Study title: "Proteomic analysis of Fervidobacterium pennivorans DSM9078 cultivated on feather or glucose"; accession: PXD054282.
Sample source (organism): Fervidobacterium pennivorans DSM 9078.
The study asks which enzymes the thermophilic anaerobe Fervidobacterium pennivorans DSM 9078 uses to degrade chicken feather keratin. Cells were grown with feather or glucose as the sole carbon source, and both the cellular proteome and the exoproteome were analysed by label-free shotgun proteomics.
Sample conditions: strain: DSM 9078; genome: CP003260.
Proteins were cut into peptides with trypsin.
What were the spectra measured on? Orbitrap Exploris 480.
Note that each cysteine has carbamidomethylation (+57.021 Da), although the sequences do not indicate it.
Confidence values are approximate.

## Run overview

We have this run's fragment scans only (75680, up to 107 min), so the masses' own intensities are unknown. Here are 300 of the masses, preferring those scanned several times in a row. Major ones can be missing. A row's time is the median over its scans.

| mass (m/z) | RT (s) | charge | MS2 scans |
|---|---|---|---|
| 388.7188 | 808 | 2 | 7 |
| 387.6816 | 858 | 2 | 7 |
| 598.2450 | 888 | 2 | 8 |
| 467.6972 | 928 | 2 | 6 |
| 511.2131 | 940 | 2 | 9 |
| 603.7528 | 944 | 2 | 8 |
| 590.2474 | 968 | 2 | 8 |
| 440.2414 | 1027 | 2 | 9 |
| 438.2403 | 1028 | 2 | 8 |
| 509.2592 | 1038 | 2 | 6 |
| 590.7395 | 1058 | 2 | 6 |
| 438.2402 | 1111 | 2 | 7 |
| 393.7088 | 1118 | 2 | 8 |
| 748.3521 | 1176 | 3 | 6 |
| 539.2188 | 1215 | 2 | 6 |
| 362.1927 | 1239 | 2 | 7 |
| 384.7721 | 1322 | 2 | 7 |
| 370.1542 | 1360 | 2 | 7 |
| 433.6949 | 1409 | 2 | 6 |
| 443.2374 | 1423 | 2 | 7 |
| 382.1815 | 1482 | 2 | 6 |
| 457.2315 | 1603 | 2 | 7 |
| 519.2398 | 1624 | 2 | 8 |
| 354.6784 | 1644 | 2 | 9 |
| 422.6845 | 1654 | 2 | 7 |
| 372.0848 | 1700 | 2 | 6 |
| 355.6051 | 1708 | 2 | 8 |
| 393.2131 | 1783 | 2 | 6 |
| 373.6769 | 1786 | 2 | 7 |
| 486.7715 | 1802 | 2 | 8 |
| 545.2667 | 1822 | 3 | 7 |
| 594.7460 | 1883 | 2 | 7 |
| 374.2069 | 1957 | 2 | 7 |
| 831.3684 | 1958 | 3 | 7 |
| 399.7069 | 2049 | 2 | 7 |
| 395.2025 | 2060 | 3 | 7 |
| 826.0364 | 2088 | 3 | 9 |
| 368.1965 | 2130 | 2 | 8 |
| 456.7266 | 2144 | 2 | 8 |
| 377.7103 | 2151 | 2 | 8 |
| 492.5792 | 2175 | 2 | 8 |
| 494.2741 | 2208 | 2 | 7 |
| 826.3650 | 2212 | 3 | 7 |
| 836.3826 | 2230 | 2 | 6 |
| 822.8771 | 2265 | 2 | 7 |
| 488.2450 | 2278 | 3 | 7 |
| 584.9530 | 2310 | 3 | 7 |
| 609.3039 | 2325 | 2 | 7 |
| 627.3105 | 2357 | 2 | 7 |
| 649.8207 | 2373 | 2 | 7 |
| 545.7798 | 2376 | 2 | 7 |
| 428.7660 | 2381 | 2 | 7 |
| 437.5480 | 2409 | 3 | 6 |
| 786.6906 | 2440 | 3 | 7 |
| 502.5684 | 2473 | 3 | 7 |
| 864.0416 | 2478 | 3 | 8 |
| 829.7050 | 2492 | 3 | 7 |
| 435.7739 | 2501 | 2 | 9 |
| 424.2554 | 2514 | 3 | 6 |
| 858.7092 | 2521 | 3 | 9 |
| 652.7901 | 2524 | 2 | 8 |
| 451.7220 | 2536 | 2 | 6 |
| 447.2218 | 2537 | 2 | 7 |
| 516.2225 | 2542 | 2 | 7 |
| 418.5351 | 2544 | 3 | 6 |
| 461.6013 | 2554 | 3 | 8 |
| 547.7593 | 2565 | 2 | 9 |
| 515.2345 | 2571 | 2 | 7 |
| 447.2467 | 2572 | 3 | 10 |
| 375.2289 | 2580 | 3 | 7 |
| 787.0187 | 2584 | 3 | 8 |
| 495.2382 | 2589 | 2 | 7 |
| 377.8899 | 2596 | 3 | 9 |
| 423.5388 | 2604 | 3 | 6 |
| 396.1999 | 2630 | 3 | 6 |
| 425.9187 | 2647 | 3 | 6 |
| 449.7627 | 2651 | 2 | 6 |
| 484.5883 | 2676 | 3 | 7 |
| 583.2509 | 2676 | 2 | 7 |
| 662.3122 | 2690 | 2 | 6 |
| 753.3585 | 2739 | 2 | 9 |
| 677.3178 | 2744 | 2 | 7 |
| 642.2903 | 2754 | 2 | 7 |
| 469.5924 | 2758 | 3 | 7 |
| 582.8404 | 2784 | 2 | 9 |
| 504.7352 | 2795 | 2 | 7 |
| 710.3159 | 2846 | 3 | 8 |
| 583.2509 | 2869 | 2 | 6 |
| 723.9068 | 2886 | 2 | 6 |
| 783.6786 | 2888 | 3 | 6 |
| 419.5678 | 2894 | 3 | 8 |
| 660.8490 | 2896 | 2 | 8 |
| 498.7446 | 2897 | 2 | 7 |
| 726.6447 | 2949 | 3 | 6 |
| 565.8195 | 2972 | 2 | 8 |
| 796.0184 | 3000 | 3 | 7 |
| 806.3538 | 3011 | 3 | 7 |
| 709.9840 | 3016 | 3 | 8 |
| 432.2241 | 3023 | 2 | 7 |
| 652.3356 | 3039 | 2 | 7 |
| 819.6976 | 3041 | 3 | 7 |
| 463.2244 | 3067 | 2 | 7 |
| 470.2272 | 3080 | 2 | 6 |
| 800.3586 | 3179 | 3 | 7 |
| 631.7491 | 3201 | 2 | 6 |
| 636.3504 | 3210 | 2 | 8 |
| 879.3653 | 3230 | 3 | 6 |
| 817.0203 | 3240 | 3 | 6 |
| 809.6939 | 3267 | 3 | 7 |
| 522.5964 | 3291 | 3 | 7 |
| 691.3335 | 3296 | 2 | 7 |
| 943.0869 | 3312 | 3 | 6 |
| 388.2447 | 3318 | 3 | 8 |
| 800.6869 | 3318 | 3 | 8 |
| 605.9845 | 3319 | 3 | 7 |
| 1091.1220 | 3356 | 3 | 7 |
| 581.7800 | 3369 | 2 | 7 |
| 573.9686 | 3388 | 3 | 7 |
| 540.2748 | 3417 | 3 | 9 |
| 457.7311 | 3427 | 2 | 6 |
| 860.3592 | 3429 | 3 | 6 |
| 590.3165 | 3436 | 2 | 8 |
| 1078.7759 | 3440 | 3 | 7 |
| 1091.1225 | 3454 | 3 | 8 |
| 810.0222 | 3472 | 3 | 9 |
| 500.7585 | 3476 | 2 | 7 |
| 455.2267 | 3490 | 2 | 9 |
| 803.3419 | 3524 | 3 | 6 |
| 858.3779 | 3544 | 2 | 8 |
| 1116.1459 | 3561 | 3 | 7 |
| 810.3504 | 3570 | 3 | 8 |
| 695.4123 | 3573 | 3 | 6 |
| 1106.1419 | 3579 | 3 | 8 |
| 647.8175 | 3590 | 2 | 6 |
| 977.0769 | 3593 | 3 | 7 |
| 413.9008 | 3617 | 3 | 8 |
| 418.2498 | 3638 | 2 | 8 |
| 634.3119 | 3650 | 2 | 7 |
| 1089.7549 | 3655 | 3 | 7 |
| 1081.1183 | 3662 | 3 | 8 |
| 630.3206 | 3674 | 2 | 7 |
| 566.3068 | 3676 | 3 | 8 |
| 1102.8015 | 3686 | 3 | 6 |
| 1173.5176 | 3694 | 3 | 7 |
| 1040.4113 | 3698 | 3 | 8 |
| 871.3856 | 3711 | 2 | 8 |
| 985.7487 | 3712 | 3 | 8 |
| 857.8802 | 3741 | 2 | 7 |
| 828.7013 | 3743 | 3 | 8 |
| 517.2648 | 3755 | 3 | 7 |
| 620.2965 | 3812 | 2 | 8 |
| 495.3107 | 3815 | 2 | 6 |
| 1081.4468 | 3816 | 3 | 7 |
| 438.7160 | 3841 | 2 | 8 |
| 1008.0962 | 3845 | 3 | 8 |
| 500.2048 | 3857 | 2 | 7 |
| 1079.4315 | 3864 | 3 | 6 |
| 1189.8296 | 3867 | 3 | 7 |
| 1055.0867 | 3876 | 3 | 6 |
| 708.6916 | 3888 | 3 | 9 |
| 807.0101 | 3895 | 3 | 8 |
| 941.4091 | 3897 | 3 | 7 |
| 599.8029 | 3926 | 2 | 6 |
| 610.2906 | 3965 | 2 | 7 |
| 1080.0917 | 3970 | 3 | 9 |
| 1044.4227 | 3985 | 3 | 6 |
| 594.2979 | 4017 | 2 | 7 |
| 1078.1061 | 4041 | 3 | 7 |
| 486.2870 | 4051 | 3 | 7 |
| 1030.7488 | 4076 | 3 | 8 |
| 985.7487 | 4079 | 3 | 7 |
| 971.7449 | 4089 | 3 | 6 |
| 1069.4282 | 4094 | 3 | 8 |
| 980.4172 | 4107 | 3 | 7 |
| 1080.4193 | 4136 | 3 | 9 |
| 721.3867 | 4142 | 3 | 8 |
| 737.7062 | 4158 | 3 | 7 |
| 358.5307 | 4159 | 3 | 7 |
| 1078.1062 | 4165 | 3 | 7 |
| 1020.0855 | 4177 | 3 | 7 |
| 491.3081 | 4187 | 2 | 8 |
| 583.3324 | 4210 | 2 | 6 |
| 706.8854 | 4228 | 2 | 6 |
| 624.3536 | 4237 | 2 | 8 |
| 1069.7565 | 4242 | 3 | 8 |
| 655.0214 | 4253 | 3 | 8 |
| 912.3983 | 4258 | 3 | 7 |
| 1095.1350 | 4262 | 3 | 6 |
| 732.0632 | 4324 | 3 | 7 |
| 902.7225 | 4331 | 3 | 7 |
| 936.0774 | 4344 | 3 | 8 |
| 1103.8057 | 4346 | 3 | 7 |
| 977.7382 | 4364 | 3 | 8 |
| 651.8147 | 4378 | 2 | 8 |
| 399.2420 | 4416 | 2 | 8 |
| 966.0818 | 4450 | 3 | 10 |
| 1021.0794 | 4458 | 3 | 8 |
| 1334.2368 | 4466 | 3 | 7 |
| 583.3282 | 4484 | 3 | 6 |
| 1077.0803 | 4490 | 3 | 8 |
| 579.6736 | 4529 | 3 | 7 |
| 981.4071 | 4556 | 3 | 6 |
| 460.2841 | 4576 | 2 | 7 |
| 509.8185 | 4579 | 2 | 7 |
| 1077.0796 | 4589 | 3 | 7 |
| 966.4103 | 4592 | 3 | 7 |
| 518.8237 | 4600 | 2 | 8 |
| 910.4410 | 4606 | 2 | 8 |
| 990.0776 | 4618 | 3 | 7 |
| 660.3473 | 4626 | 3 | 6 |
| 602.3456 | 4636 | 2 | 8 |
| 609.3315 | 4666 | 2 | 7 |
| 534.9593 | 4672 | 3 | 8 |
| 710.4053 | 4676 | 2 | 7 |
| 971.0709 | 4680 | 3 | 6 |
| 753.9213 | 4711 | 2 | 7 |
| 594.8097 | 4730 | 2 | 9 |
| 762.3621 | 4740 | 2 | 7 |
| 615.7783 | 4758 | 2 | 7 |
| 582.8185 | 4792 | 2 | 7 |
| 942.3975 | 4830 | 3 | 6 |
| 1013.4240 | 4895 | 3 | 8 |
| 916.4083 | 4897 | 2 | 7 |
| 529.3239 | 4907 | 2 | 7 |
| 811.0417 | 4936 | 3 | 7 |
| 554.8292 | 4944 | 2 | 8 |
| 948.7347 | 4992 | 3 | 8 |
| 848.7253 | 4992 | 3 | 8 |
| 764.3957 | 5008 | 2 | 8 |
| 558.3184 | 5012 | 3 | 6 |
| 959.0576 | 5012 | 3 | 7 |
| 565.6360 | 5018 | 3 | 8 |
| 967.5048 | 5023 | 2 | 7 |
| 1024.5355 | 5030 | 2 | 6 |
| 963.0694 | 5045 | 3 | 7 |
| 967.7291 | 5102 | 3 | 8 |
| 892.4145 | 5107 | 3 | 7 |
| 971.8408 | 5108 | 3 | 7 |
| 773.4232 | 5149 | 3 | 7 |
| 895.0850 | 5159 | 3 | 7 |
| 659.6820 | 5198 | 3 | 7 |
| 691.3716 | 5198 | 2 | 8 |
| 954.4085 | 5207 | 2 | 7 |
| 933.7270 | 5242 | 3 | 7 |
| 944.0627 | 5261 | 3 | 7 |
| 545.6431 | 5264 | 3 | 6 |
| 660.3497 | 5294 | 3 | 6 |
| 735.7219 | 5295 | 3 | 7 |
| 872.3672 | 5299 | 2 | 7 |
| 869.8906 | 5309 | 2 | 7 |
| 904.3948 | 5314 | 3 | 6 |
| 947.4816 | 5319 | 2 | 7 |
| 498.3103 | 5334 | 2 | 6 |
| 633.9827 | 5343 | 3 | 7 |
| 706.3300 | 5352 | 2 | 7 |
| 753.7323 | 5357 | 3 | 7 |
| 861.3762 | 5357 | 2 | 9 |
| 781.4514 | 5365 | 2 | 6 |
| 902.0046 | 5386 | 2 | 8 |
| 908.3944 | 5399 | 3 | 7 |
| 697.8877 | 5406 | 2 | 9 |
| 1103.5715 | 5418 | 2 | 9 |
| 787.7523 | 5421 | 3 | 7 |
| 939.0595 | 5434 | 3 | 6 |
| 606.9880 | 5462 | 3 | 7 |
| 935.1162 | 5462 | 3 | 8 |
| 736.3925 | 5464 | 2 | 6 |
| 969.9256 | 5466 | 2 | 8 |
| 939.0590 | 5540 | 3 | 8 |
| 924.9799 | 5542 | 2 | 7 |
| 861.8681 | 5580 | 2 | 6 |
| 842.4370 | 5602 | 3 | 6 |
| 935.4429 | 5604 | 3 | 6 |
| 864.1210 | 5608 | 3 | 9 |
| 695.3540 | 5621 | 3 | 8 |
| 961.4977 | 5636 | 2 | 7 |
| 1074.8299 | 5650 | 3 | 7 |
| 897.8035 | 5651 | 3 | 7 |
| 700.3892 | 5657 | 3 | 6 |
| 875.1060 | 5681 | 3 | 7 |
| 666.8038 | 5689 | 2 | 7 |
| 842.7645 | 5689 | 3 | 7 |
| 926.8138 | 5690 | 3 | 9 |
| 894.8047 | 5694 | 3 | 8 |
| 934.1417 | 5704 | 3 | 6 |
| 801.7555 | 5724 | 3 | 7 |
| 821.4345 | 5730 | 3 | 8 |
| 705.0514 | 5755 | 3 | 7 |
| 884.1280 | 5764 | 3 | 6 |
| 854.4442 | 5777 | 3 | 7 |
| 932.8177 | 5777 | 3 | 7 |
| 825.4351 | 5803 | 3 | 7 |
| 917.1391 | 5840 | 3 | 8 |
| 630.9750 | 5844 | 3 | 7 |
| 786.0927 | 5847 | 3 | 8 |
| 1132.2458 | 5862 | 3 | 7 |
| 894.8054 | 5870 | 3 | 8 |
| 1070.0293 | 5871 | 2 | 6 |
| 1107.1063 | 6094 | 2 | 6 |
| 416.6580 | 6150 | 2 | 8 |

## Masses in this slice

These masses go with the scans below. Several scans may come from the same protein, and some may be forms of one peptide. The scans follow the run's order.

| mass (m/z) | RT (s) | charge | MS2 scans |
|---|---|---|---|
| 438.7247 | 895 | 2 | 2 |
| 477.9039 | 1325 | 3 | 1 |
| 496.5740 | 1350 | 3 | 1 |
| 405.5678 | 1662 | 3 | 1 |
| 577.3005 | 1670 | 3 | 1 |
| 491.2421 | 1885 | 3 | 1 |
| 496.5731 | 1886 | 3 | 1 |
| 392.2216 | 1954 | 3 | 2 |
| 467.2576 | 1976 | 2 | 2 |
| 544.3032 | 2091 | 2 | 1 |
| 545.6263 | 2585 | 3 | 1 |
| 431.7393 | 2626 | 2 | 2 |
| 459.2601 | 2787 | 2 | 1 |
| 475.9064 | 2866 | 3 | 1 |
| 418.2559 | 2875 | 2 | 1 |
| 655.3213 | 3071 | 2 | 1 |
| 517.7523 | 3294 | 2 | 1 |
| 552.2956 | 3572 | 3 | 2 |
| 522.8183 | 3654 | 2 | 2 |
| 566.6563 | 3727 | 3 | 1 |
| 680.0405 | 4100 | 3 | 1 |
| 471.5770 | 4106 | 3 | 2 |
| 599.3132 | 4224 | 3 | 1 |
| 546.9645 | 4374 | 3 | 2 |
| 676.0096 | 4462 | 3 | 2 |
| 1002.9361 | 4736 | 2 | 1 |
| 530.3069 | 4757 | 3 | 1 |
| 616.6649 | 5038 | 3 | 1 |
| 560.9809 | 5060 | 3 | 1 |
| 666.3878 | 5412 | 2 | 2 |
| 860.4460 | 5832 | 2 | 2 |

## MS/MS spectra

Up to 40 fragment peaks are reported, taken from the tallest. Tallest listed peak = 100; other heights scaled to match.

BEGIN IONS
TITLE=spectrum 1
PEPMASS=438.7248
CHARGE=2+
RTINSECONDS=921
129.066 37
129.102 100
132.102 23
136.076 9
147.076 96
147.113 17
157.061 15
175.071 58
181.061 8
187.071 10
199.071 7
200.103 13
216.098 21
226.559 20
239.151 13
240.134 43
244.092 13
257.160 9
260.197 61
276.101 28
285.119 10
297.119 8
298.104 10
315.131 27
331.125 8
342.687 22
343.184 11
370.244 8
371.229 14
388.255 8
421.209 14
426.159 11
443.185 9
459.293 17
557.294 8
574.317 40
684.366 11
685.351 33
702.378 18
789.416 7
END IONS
Best hit: QDQASSLK - weak, 45%; alternatively QDAQSSLK - very weak, 5%
Protein: a variant or close relative of ATPase involved in chromosome partitioning (Ferpe_0177, H9U9Y5), if the peptide is right
Identified fragments (top candidate):
  129.102 y1-H2O
  147.113 y1
  216.098 a2
  244.092 b2
  260.197 y2
  426.159 b4-NH3
  443.185 b4

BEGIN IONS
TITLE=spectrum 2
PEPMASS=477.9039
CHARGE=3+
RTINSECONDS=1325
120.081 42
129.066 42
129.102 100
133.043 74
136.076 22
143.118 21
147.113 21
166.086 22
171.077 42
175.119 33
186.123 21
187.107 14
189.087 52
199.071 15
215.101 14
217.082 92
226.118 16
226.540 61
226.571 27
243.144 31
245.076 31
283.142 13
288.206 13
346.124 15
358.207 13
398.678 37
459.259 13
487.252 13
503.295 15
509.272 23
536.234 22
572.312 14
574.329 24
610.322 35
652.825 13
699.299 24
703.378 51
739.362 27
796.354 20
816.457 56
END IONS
Best hit: no peptide assigned

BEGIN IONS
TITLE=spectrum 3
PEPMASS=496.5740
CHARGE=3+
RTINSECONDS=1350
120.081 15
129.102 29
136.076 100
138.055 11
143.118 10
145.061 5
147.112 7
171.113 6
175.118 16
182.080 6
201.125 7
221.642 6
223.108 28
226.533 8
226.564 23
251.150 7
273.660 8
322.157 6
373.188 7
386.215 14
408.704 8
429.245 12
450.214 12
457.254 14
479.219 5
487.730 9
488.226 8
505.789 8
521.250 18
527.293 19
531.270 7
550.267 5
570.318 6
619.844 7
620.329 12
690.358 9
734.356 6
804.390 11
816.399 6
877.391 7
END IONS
Best hit: KGGNIGYNYAQM[+15.9949]R - very strong, 99%
Protein: Probable endonuclease 4 (nfo, H9UCY9)
Identified fragments:
  136.076 Y immonium
  175.118 y1
  322.157 y2
  386.215 y3-CH4SO
  450.214 y3
  457.254 y4-CH4SO
  521.250 y4
  527.293 b6
  690.358 b7
  734.356 y6-CH4SO
  804.390 b8

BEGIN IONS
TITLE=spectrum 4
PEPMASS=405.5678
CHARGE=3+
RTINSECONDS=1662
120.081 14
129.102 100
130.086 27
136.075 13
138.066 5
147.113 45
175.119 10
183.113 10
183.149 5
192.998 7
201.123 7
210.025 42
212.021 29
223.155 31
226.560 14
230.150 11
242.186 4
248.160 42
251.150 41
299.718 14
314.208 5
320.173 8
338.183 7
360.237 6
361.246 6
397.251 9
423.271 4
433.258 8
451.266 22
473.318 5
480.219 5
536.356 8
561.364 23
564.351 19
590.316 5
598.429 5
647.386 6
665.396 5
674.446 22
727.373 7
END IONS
Best hit: LKFVHLNDTK - very strong, 99%
Protein: Probable endonuclease 4 (nfo, H9UCY9)
Identified fragments:
  120.081 F immonium
  129.102 y1-H2O
  130.086 y1-NH3
  147.113 y1
  230.150 y2-H2O
  242.186 b2
  248.160 y2
  480.219 internal HLND
  590.316 y5
  727.373 y6
Looks chimeric with: HLSLLTK (2+, m/z 406.26): b2 251.150, b3 338.183, y3 361.246, b4 451.266, y5 561.364, b5 564.351, b6 665.396, y6 674.446

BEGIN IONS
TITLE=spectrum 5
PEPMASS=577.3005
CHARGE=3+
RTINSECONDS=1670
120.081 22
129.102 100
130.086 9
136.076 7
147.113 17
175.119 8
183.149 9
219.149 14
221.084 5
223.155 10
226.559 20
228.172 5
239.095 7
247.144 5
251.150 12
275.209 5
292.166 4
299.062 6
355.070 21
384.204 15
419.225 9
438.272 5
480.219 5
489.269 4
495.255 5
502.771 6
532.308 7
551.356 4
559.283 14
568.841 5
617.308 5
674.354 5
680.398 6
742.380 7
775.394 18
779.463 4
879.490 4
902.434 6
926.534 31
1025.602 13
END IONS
Best hit: FVHLNDTKNELGSQK - very strong, 99%
Protein: Probable endonuclease 4 (nfo, H9UCY9)
Identified fragments:
  120.081 F immonium
  129.102 y1-H2O
  130.086 y1-NH3
  147.113 y1
  219.149 a2
  247.144 b2
  384.204 b3
  419.225 y4
  480.219 internal HLND
  495.255 y13 3+
  502.771 y9 2+
  532.308 y5
  617.308 y11 2+
  742.380 y13 2+
  775.394 y7
Looks chimeric with: KVFVELYKK (2+, m/z 577.35): b2 228.172, y2 275.209, y3 438.272, y4 551.356, y5 680.398, y6 779.463, y7 926.534, y8 1025.602

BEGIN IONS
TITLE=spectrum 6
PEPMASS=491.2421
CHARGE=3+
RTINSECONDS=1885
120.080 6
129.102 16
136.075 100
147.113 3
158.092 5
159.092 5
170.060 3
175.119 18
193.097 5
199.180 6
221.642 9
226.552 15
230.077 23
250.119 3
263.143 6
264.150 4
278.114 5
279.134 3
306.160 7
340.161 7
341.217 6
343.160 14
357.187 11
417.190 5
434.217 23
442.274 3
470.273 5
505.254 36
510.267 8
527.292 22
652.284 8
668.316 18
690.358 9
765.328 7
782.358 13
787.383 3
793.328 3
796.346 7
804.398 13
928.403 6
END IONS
Compared with scan 3, the neutral mass is about 16.00 Da lighter. The peaks in common include scan 3's b6, b7, b8 and y1. Shifted by that mass: scan 3's y2 to 306.160, y3 to 434.217, y4 to 505.254.
Best hit: KGGNIGYNYAQMR - very strong, 99%
Protein: Probable endonuclease 4 (nfo, H9UCY9)
Identified fragments:
  136.075 Y immonium
  158.092 y1-NH3
  175.119 y1
  250.119 internal YN-CO
  264.150 b6 2+
  278.114 internal YN
  306.160 y2
  340.161 b4-NH3
  357.187 b4
  417.190 y3-NH3
  434.217 y3
  442.274 a5
  470.273 b5
  505.254 y4
  510.267 b6-NH3
  527.292 b6
  668.316 y5
  690.358 b7
  765.328 y6-NH3
  782.358 y6
  804.398 b8
  928.403 y7-NH3

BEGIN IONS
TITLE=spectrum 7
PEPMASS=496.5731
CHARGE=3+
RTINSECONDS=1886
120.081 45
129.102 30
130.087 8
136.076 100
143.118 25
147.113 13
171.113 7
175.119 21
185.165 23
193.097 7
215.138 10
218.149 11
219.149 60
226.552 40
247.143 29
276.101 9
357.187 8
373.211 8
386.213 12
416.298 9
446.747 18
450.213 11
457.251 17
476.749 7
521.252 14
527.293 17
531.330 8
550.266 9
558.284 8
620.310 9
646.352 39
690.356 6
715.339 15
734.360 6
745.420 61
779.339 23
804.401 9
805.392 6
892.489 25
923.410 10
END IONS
The same precursor as scan 3, but 9 min later. Shared peaks include scan 3's b6, b7, b8, y1, y3 and y4.
Best hit: KGGNIGYNYAQM[+15.9949]R - very strong, 99%
Protein: Probable endonuclease 4 (nfo, H9UCY9)
Identified fragments:
  136.076 Y immonium
  175.119 y1
  357.187 b4
  386.213 y3-CH4SO
  450.213 y3
  457.251 y4-CH4SO
  521.252 y4
  527.293 b6
  620.310 y5-CH4SO
  690.356 b7
  734.360 y6-CH4SO
  804.401 b8
Looks chimeric with: VFVDDIKR (2+, m/z 496.28): b2 247.143, y3 416.298, y5 646.352, y6 745.420, y7 892.489

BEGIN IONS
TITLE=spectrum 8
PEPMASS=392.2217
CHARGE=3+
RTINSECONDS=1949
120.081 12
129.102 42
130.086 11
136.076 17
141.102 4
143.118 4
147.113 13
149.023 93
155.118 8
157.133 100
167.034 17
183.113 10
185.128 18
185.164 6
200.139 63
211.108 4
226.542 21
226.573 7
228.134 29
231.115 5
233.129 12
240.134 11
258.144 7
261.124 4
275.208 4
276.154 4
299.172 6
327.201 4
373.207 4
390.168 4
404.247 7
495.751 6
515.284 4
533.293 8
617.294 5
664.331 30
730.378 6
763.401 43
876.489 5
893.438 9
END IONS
Best hit: ALNIVMEKEK - very strong, 99%
Protein: Probable endonuclease 4 (nfo, H9UCY9)
Identified fragments:
  129.102 y1-H2O
  130.086 y1-NH3
  147.113 y1
  157.133 a2
  185.128 b2
  258.144 y2-H2O
  276.154 y2
  299.172 b3
  327.201 internal NIV
  404.247 y3
  515.284 y4-H2O
  533.293 y4
  664.331 y5
  763.401 y6
  876.489 y7

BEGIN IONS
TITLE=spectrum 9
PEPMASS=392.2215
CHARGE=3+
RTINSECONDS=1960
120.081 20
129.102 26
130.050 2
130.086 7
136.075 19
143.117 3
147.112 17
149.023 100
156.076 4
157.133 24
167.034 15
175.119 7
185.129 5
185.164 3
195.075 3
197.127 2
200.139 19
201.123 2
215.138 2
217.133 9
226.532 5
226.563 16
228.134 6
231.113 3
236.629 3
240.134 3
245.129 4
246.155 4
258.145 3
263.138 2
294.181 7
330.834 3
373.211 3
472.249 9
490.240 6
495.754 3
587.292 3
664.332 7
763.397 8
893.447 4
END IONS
The same precursor as scan 8 and at about the same time. Shared peaks include scan 8's b2, y1, y5 and y6.
Best hit: ALNIVMEKEK - strong, 90%
Protein: Probable endonuclease 4 (nfo, H9UCY9)
Identified fragments:
  129.102 y1-H2O
  130.086 y1-NH3
  147.112 y1
  157.133 a2
  185.129 b2
  258.145 y2-H2O
  664.332 y5
  763.397 y6

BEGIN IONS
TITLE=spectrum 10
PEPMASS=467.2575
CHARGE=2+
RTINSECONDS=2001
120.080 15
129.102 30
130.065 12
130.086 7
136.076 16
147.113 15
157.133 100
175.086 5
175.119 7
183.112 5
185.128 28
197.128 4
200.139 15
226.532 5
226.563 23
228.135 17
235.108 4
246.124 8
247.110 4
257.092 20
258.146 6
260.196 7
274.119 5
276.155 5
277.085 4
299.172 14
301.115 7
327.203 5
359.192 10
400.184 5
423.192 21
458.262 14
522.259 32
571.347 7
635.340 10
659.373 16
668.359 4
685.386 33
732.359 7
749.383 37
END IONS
Compared with scan 9, this peptide measures about 241.14 Da lighter. Recurring here: that scan's b2 and y1. Shifted by that mass: that scan's y5 to 423.192 (y3 here), y6 to 522.259 (y4 here).
Best hit: ALNIVM[+15.9949]EK - very strong, 99%
Protein: Probable endonuclease 4 (nfo, H9UCY9)
Identified fragments:
  129.102 y1-H2O
  130.086 y1-NH3
  147.113 y1
  157.133 a2
  185.128 b2
  200.139 internal LN-CO
  228.135 internal LN
  247.110 internal VM[+15.9949]
  258.146 y2-H2O
  276.155 y2
  277.085 internal M[+15.9949]E
  299.172 b3
  327.203 internal NIV
  359.192 y3-CH4SO
  423.192 y3
  458.262 y4-CH4SO
  522.259 y4
  571.347 y5-CH4SO
  635.340 y5
  685.386 y6-CH4SO
  732.359 y6-NH3
  749.383 y6

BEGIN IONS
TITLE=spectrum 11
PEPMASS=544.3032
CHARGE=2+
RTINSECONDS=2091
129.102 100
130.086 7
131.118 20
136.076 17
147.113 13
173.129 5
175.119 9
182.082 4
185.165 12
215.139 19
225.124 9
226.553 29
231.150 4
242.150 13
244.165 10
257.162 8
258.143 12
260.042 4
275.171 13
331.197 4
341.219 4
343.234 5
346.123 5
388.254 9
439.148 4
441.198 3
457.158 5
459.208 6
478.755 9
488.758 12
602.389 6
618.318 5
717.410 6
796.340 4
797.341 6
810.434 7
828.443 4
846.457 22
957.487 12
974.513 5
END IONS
Best hit: IQEDTLIQK - very strong, 99%
Protein: ATPase involved in chromosome partitioning (Ferpe_0177, H9U9Y5)
Identified fragments:
  129.102 y1-H2O
  130.086 y1-NH3
  147.113 y1
  225.124 b2-NH3
  242.150 b2
  257.162 y2-H2O
  258.143 y2-NH3
  275.171 y2
  346.123 internal EDT
  388.254 y3
  459.208 internal EDTL
  478.755 y8-H2O 2+
  602.389 y5
  717.410 y6
  828.443 y7-H2O
  846.457 y7
  957.487 y8-NH3
  974.513 y8

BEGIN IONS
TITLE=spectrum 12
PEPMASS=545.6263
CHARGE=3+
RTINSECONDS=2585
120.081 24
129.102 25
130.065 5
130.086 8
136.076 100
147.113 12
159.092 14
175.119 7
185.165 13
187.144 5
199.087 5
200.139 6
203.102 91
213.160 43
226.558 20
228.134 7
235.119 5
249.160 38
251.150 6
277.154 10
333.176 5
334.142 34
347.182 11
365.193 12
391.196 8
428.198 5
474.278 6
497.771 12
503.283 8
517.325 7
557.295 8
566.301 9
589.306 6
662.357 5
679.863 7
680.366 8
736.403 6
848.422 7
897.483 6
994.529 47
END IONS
Best hit: YLNIHPGSHLGLGEK - very strong, 99%
Protein: Probable endonuclease 4 (nfo, H9UCY9)
Identified fragments:
  129.102 y1-H2O
  130.086 y1-NH3
  136.076 Y immonium
  147.113 y1
  200.139 internal LN-CO
  228.134 internal LN
  235.119 internal HP
  249.160 a2
  251.150 internal IH
  277.154 b2
  333.176 y3
  365.193 internal NIH
  391.196 b3
  497.771 y10 2+
  503.283 y5
  557.295 y11-H2O 2+
  566.301 y11 2+
  679.863 y13 2+
  680.366 b13 2+
  736.403 y14 2+
  897.483 y9
  994.529 y10

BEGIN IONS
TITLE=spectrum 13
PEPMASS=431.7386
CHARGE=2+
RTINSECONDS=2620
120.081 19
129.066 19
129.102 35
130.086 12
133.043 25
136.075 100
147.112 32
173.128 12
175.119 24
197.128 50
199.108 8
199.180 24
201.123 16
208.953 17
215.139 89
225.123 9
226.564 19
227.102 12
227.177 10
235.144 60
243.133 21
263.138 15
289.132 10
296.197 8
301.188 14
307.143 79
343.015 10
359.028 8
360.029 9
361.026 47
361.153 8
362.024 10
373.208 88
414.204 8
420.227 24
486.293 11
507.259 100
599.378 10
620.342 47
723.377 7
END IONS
Best hit: EIISLCK - strong, 90%
Protein: Probable endonuclease 4 (nfo, H9UCY9)
Identified fragments:
  129.102 y1-H2O
  130.086 y1-NH3
  133.043 C(cam) immonium
  147.112 y1
  215.139 a2
  225.123 b2-H2O
  243.133 b2
  289.132 y2-H2O
  307.143 y2
  361.153 internal SLC
  420.227 y3
  507.259 y4
  620.342 y5

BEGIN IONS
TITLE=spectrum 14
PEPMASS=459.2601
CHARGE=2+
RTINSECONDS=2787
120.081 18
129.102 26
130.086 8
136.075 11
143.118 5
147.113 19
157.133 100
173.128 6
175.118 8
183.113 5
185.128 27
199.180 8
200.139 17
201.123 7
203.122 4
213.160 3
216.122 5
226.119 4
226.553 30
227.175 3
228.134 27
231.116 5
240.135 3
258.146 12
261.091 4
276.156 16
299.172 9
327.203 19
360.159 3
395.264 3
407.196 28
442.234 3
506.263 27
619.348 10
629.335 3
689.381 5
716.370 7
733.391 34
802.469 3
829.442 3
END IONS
Against scan 10, this peptide measures about 15.99 Da lighter. Shared peaks include that scan's b2, b3, y1 and y2. Moved by the same mass: that scan's y3 to 407.196, y4 to 506.263, y5 to 619.348, y6 to 733.391.
Best hit: ALNIVMEK - very strong, 99%
Protein: Probable endonuclease 4 (nfo, H9UCY9)
Identified fragments:
  129.102 y1-H2O
  130.086 y1-NH3
  147.113 y1
  157.133 a2
  185.128 b2
  200.139 internal LN-CO
  203.122 internal VM-CO
  213.160 internal IV
  228.134 internal LN
  231.116 internal VM
  258.146 y2-H2O
  261.091 internal ME
  276.156 y2
  299.172 b3
  327.203 internal NIV
  360.159 internal VME
  407.196 y3
  506.263 y4
  619.348 y5
  716.370 y6-NH3
  733.391 y6
  829.442 y7-NH3

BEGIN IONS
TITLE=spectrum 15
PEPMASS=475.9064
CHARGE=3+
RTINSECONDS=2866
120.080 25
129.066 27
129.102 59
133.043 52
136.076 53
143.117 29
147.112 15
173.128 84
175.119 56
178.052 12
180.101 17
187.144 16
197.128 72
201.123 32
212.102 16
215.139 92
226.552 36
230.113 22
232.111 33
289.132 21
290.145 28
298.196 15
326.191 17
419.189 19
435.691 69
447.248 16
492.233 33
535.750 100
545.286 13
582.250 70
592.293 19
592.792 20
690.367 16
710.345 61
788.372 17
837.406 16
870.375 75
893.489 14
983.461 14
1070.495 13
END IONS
Compared with scan 13, the neutral mass is about 563.23 Da heavier. Shifted by that mass: scan 13's y1 to 710.345 (y5 here), y2 to 870.375 (y6 here), y3 to 983.461 (y7 here), y4 to 1070.495 (y8 here).
Best hit: EIISLCKYEDR - very strong, 99%
Protein: Probable endonuclease 4 (nfo, H9UCY9)
Identified fragments:
  133.043 C(cam) immonium
  136.076 Y immonium
  173.128 internal IS-CO
  175.119 y1
  201.123 internal IS
  215.139 a2
  289.132 internal CK
  290.145 y2
  419.189 y3
  435.691 y6 2+
  492.233 y7 2+
  535.750 y8 2+
  582.250 y4
  592.293 y9 2+
  592.792 y9 2+ iso1
  710.345 y5
  870.375 y6
  983.461 y7
  1070.495 y8

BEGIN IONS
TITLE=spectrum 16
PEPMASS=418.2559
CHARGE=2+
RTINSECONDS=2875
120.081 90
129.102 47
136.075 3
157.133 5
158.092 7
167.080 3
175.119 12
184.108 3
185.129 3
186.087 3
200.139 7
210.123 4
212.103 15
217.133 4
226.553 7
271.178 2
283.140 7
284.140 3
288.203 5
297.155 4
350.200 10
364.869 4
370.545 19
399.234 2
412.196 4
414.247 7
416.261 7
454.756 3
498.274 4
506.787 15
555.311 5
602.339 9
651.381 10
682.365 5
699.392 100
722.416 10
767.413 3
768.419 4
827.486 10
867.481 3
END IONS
Best hit: IASYLLR - strong, 90%
Protein: ATPase involved in chromosome partitioning (Ferpe_0177, H9U9Y5)
Identified fragments:
  136.075 Y immonium
  157.133 a2
  158.092 y1-NH3
  175.119 y1
  185.129 b2
  271.178 y2-NH3
  288.203 y2
  651.381 y5
  722.416 y6

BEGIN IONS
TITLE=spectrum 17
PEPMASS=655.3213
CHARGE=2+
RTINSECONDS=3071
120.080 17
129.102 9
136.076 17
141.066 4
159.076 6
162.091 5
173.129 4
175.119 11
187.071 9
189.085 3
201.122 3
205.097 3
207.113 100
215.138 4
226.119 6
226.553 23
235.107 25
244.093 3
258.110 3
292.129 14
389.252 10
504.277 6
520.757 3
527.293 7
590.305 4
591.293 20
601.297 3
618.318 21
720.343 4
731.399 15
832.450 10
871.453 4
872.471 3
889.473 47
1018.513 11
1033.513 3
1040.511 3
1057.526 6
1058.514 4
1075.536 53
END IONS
Best hit: SFGEGTINDTIR - very strong, 99%
Protein: RND superfamily exporter (Ferpe_1943, H9UEP9)
Identified fragments:
  120.080 F immonium
  141.066 internal GT-H2O
  159.076 internal GT
  175.119 y1
  187.071 internal GE
  205.097 internal FG
  207.113 a2
  215.138 internal TI
  235.107 b2
  244.093 internal GEG
  292.129 b3
  389.252 y3
  504.277 y4
  601.297 y5-NH3
  618.318 y5
  731.399 y6
  832.450 y7
  889.473 y8
  1018.513 y9
  1057.526 y10-H2O
  1058.514 y10-NH3
  1075.536 y10

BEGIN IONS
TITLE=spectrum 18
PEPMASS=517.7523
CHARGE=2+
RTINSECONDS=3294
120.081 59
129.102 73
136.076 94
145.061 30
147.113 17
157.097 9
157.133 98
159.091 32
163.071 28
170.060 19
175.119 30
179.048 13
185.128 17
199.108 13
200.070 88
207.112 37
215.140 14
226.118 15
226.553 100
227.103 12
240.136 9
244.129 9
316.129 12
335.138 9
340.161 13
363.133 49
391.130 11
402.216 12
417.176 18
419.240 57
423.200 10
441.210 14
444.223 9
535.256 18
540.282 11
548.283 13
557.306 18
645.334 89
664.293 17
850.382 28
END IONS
Best hit: AIWEKIDC - very strong, 98%
Protein: Probable endonuclease 4 (nfo, H9UCY9)
Identified fragments:
  157.133 a2
  159.091 W immonium
  179.048 y1
  185.128 b2
  417.176 y6-NH3 2+
  535.256 y4
  664.293 y5
  850.382 y6

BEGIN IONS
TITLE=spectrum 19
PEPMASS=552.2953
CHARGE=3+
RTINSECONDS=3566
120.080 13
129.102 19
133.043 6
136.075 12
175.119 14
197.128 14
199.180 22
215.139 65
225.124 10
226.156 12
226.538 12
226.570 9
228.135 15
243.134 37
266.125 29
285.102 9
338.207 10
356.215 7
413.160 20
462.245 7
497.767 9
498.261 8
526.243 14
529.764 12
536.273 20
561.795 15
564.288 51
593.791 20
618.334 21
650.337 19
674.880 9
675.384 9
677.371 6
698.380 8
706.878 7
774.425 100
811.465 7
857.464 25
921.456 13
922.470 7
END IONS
Best hit: ELIIGAHM[+15.9949]PIGGGFAR - very strong, 99%
Protein: Probable endonuclease 4 (nfo, H9UCY9)
Identified fragments:
  120.080 F immonium
  175.119 y1
  215.139 a2
  225.124 b2-H2O
  228.135 internal IGG
  243.134 b2
  266.125 internal GAH
  285.102 internal HM[+15.9949]
  338.207 b3-H2O
  356.215 b3
  413.160 internal GAHM[+15.9949]
  497.767 y10-CH4SO 2+
  529.764 y10 2+
  561.795 y12-CH4SO 2+
  564.288 y6
  593.791 y12 2+
  618.334 y13-CH4SO 2+
  650.337 y13 2+
  674.880 y14-CH4SO 2+
  675.384 y14-CH4SO 2+ iso1
  677.371 y7
  706.878 y14 2+
  774.425 y8
  857.464 y9-CH4SO
  921.456 y9

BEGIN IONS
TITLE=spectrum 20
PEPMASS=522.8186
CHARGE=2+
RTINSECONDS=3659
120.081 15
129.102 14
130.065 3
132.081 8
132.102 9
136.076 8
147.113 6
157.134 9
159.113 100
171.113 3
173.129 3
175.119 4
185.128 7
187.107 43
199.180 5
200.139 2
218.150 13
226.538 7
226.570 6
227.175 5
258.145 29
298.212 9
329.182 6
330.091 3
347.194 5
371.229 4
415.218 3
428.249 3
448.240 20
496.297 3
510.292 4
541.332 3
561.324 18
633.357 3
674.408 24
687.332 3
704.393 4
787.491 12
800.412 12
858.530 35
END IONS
Best hit: SVALLITEAK - very strong, 99%
Protein: Probable endonuclease 4 (nfo, H9UCY9)
Identified fragments:
  129.102 y1-H2O
  147.113 y1
  157.134 internal AL-CO
  159.113 a2
  171.113 internal VA
  185.128 internal AL
  187.107 b2
  199.180 internal LL-CO
  200.139 y2-H2O
  218.150 y2
  227.175 internal LL
  258.145 b3
  298.212 internal ALL
  329.182 y3-H2O
  347.194 y3
  371.229 b4
  415.218 internal ITEA
  448.240 y4
  561.324 y5
  674.408 y6
  787.491 y7
  858.530 y8

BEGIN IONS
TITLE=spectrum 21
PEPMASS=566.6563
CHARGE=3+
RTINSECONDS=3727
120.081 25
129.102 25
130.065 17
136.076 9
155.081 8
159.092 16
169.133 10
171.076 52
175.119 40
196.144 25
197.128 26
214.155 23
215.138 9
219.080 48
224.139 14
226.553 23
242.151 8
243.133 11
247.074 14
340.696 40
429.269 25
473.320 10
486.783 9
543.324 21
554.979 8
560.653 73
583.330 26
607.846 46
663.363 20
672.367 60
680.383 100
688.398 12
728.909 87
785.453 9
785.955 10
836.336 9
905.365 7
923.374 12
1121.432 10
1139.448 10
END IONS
Best hit: QLLEEIDREVGIKR - moderate, 75%; alternatively QLIEEIDREVGIKR - very weak, 25%
Protein: Probable endonuclease 4 (nfo, H9UCY9)
Identified fragments (top candidate):
  175.119 y1
  214.155 a2
  215.138 internal LE-CO
  224.139 b2-H2O
  242.151 b2
  243.133 internal LE
  429.269 y7 2+
  473.320 y4
  486.783 y8 2+
  543.324 y9 2+
  560.653 precursor-H2O 3+
  607.846 y10 2+
  663.363 y11-H2O 2+
  672.367 y11 2+
  728.909 y12 2+
  785.453 y13 2+
  785.955 y13 2+ iso1

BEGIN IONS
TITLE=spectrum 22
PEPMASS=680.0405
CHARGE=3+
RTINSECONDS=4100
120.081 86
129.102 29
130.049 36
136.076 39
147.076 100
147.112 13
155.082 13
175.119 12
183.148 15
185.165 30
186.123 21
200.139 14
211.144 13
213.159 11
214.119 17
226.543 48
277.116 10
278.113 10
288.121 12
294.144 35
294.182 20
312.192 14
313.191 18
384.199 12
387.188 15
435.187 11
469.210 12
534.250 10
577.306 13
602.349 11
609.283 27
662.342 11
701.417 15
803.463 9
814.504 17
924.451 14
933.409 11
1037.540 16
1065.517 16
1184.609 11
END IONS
Best hit: YTSEKVTSNTLIVAIDGVK - strong, 90%
Protein: RND superfamily exporter (Ferpe_1943, H9UEP9)
Identified fragments:
  129.102 y1-H2O
  136.076 Y immonium
  147.112 y1
  602.349 y6
  609.283 b5
  701.417 y7
  814.504 y8
Looks chimeric with: IVEENEHFIAFEPYAAR (3+, m/z 679.00): y1 175.119, b2 213.159, y5 577.306, y8 924.451, y9 1037.540, y10 1184.609

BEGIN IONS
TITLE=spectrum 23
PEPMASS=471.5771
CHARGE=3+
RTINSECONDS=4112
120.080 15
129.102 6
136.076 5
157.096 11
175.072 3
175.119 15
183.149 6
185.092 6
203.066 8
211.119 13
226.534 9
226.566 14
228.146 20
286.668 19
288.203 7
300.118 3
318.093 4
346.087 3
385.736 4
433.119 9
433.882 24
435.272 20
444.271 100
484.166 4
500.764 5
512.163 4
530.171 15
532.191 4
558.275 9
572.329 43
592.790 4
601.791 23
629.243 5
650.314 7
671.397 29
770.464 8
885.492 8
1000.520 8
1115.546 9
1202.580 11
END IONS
Best hit: LPSDDDVVHFLR - very strong, 99%
Protein: Probable endonuclease 4 (nfo, H9UCY9)
Identified fragments:
  120.080 F immonium
  157.096 internal PS-CO
  175.072 internal SD-CO
  175.119 y1
  183.149 a2
  185.092 internal PS
  203.066 internal SD
  286.668 y4 2+
  288.203 y2
  300.118 internal PSD
  318.093 internal SDD
  346.087 internal DDD
  385.736 y6 2+
  433.119 internal SDDD
  433.882 y11 3+
  435.272 y3
  500.764 y8 2+
  530.171 internal PSDDD
  558.275 y9 2+
  572.329 y4
  592.790 y10-H2O 2+
  601.791 y10 2+
  629.243 internal PSDDDV
  650.314 y11 2+
  671.397 y5
  770.464 y6
  885.492 y7
  1000.520 y8
  1115.546 y9
  1202.580 y10

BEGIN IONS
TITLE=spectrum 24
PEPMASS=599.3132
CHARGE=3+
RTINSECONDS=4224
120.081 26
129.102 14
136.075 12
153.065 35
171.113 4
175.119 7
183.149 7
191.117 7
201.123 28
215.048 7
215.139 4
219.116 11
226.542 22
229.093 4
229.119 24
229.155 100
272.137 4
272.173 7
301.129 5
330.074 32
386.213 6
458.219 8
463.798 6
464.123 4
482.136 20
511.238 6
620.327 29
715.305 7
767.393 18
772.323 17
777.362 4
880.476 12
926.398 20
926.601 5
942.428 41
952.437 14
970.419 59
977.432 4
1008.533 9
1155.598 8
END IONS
Best hit: VEIGGNAFQIFPHNPR - very strong, 99%
Protein: Probable endonuclease 4 (nfo, H9UCY9)
Identified fragments:
  120.081 F immonium
  175.119 y1
  201.123 a2
  229.093 internal GGN
  229.119 b2
  272.173 y2
  386.213 y3
  620.327 y5
  767.393 y6
  880.476 y7
  1008.533 y8
  1155.598 y9

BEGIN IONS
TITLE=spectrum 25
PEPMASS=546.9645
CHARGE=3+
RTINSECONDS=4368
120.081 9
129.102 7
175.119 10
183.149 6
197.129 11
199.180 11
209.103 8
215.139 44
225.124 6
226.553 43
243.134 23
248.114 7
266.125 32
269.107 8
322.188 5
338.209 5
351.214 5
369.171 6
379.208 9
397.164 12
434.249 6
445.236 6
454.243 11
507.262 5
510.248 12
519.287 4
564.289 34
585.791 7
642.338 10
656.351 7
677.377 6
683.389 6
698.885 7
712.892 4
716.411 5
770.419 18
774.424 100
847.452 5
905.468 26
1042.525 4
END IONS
Relative to scan 19, the neutral mass is about 15.99 Da lighter. Recurring here: scan 19's b2, y1, y6, y7 and y8. Moved by the same mass, divided by the ion's charge: that scan's y9 to 905.468, y12 2+ to 585.791, y13 2+ to 642.338, y14 2+ to 698.885.
Best hit: ELIIGAHMPIGGGFAR - very strong, 99%
Protein: Probable endonuclease 4 (nfo, H9UCY9)
Identified fragments:
  120.081 F immonium
  175.119 y1
  209.103 internal AH
  215.139 a2
  225.124 b2-H2O
  243.134 b2
  266.125 internal GAH
  269.107 internal HM
  338.209 b3-H2O
  379.208 y8-NH3 2+
  397.164 internal GAHM
  507.262 y5
  564.289 y6
  585.791 y12 2+
  642.338 y13 2+
  677.377 y7
  698.885 y14 2+
  716.411 b7-H2O
  774.424 y8
  847.452 b8-H2O
  905.468 y9
  1042.525 y10

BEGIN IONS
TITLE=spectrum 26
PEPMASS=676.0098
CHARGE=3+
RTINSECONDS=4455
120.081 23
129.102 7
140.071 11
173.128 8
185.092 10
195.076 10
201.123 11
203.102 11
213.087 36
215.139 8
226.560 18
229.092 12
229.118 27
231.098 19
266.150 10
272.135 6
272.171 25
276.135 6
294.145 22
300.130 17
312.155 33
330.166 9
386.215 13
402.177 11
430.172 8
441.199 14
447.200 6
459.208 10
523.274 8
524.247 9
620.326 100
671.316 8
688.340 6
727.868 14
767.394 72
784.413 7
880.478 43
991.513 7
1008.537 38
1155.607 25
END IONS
Against scan 24, the neutral mass is about 230.09 Da heavier. Recurring here: that scan's y2, y3, y5, y6, y7, y8 and y9. Shifted by that mass: that scan's b2 to 459.208 (b4 here).
Best hit: ETVEIGGNAFQIFPHNPR - very strong, 99%
Protein: Probable endonuclease 4 (nfo, H9UCY9)
Identified fragments:
  120.081 F immonium
  173.128 internal TV-CO
  201.123 internal TV
  203.102 a2
  213.087 b2-H2O
  229.092 internal GGN
  229.118 internal VE
  231.098 b2
  272.171 y2
  276.135 internal FQ
  300.130 internal GGNA
  312.155 b3-H2O
  330.166 b3
  386.215 y3
  441.199 b4-H2O
  459.208 b4
  523.274 y4
  620.326 y5
  727.868 y13 2+
  767.394 y6
  784.413 y14 2+
  880.478 y7
  991.513 y8-NH3
  1008.537 y8
  1155.607 y9

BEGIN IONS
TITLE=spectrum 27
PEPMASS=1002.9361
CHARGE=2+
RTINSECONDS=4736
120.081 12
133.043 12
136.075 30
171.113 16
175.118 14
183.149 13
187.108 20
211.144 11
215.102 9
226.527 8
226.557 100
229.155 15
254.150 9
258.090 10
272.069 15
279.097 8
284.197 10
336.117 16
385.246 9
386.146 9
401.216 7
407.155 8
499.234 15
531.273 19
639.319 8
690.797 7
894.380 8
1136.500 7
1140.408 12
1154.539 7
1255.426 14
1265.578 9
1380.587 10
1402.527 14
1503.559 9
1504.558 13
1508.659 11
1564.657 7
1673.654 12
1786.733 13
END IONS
Best hit: IGLTFDTCHGYDAGYDVT - strong, 90%
Protein: Probable endonuclease 4 (nfo, H9UCY9)
Identified fragments:
  120.081 F immonium
  133.043 C(cam) immonium
  136.075 Y immonium
  171.113 b2
  284.197 b3
  336.117 internal GYD
  385.246 b4
  407.155 internal GYDA
  690.797 b12 2+
  1380.587 b12
  1508.659 b14
  1786.733 b16

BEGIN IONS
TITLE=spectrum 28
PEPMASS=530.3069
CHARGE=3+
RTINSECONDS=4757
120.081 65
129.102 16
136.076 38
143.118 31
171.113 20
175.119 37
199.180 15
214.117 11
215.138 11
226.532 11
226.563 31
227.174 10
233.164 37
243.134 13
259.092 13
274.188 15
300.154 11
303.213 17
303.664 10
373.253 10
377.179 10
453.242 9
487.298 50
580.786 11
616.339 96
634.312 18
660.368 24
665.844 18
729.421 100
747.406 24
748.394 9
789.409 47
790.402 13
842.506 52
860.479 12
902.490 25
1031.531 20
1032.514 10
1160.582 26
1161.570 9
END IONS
Best hit: EKNVYILLENVVR - very strong, 99%
Protein: Probable endonuclease 4 (nfo, H9UCY9)
Identified fragments:
  136.076 Y immonium
  175.119 y1
  199.180 internal IL-CO
  214.117 internal NV
  215.138 internal LE-CO
  227.174 internal IL
  243.134 internal LE
  274.188 y2
  373.253 y3
  377.179 internal NVY
  453.242 b4-H2O
  487.298 y4
  616.339 y5
  634.312 b5
  729.421 y6
  747.406 b6
  842.506 y7
  860.479 b7

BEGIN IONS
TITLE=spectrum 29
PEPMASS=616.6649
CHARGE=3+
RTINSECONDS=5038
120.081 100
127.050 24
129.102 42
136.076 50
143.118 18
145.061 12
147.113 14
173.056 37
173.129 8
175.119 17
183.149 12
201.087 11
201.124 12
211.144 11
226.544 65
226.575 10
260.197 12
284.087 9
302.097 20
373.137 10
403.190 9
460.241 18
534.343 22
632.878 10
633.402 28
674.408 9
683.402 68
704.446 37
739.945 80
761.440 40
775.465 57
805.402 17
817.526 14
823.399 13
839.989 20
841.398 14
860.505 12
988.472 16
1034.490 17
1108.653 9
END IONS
Best hit: KYGLYESFVSTVDVIK - strong, 90%
Protein: RND superfamily exporter (Ferpe_1943, H9UEP9)
Identified fragments:
  120.081 F immonium
  129.102 y1-H2O
  136.076 Y immonium
  147.113 y1
  260.197 y2
  674.408 y6
  761.440 y7
  823.399 b7-H2O
  841.398 b7
  860.505 y8
  988.472 b8

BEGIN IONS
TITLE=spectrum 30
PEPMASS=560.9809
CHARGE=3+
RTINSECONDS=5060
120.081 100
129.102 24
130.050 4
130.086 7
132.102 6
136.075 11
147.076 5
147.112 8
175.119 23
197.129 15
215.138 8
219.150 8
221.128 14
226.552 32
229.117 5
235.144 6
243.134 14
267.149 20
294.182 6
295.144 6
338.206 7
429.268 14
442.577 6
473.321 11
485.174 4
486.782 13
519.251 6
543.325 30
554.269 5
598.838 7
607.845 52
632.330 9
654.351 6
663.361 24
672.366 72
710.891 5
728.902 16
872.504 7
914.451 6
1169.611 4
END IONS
Best hit: [-17.0265]-QLLEEIDREVGIKR - moderate, 75%; alternatively [-17.0265]-QLIEEIDREVGIKR - very weak, 25%
Protein: Probable endonuclease 4 (nfo, H9UCY9)
Identified fragments (top candidate):
  175.119 y1
  197.129 a2
  215.138 internal LE-CO
  229.117 internal ID
  243.134 internal LE
  338.206 b3
  429.268 y7 2+
  473.321 y4
  486.782 y8 2+
  543.325 y9 2+
  598.838 y10-H2O 2+
  607.845 y10 2+
  663.361 y11-H2O 2+
  672.366 y11 2+
  728.902 y12 2+

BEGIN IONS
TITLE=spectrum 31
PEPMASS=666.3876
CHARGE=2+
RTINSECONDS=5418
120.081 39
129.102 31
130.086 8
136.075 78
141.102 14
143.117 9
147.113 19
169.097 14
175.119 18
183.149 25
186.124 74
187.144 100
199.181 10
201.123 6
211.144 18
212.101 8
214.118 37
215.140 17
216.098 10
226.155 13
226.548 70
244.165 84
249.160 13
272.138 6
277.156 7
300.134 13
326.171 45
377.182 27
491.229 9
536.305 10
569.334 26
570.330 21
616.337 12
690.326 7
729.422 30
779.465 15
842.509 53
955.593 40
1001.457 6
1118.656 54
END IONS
Against scan 28, the neutral mass is about 257.14 Da lighter. Shared peaks include scan 28's y1, y5, y6 and y7. Moved by the same mass: that scan's b5 to 377.182 (b3 here).
Best hit: NVYILLENVVR - very strong, 99%
Protein: Probable endonuclease 4 (nfo, H9UCY9)
Identified fragments:
  136.075 Y immonium
  175.119 y1
  186.124 a2
  214.118 b2
  377.182 b3
  616.337 y5
  729.422 y6
  842.509 y7
  955.593 y8
  1118.656 y9

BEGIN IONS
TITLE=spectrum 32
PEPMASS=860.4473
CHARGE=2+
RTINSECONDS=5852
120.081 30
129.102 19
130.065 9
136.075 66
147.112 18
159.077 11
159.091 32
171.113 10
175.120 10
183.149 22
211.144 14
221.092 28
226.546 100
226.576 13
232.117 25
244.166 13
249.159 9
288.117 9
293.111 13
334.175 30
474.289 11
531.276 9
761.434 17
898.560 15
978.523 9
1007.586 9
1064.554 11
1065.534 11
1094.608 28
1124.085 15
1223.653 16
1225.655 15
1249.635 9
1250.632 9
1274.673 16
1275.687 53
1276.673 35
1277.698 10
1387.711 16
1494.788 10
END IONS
Best hit: YGLYESFVSTVDVIK - very strong, 98%
Protein: RND superfamily exporter (Ferpe_1943, H9UEP9)
Identified fragments:
  120.081 F immonium
  129.102 y1-H2O
  136.075 Y immonium
  147.112 y1
  221.092 b2
  334.175 b3
  474.289 y4
  761.434 y7
  1007.586 y9
  1094.608 y10
  1223.653 y11

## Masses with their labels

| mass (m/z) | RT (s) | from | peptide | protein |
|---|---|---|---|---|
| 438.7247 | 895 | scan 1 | QDQASSLK (only a guess) | a variant or close relative of ATPase involved in chromosome partitioning (H9U9Y5), if the peptide is right |
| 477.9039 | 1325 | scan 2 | unknown | - |
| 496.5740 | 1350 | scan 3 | KGGNIGYNYAQM[+15.9949]R | nfo |
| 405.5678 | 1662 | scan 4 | LKFVHLNDTK | nfo |
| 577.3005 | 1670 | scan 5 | FVHLNDTKNELGSQK | nfo |
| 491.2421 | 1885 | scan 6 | KGGNIGYNYAQMR | nfo |
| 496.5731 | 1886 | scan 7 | KGGNIGYNYAQM[+15.9949]R | nfo |
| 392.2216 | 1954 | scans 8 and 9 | ALNIVMEKEK | nfo |
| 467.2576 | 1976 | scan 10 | ALNIVM[+15.9949]EK | nfo |
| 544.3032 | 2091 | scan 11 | IQEDTLIQK | ATPase involved in chromosome partitioning (H9U9Y5) |
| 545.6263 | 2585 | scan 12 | YLNIHPGSHLGLGEK | nfo |
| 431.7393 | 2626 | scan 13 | EIISLCK | nfo |
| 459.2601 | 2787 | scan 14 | ALNIVMEK | nfo |
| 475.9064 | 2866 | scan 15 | EIISLCKYEDR | nfo |
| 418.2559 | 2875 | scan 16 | IASYLLR | ATPase involved in chromosome partitioning (H9U9Y5) |
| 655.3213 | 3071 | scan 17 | SFGEGTINDTIR | RND superfamily exporter (H9UEP9) |
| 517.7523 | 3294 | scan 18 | AIWEKIDC | nfo |
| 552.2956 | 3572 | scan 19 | ELIIGAHM[+15.9949]PIGGGFAR | nfo |
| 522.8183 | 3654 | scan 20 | SVALLITEAK | nfo |
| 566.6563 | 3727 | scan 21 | QLLEEIDREVGIKR (I or L uncertain) | nfo |
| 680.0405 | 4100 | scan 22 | YTSEKVTSNTLIVAIDGVK | RND superfamily exporter (H9UEP9) |
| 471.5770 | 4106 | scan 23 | LPSDDDVVHFLR | nfo |
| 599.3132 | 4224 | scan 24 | VEIGGNAFQIFPHNPR | nfo |
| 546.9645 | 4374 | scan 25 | ELIIGAHMPIGGGFAR | nfo |
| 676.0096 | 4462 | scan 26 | ETVEIGGNAFQIFPHNPR | nfo |
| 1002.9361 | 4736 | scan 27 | IGLTFDTCHGYDAGYDVT | nfo |
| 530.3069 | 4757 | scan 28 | EKNVYILLENVVR | nfo |
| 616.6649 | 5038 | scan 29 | KYGLYESFVSTVDVIK | RND superfamily exporter (H9UEP9) |
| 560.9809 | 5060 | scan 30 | [-17.0265]-QLLEEIDREVGIKR (I or L uncertain) | nfo |
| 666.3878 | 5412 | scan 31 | NVYILLENVVR | nfo |
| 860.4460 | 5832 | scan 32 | YGLYESFVSTVDVIK | RND superfamily exporter (H9UEP9) |

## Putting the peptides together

- Scans 3, 4, 5, 6, 7, 8, 9, 10, 12, 13, 14, 15, 18, 19, 20, 21, 23, 24, 25, 26, 27, 28, 30 and 31: 18 peptides of Probable endonuclease 4 (nfo, H9UCY9). These scans cover residues 6-21, 25-42, 48-59, 92-101, 110-124, 133-195, 202-232 and 281-288 of its 288 residues.
- Scans 11 and 16: 2 peptides of ATPase involved in chromosome partitioning (Ferpe_0177, H9U9Y5). These scans cover residues 248-254 and 260-268 of its 278 residues. Scan 1 may belong here too.
- Scans 17, 22, 29 and 32: 4 peptides of RND superfamily exporter (Ferpe_1943, H9UEP9). These scans cover residues 61-79, 119-130 and 540-555 of its 794 residues.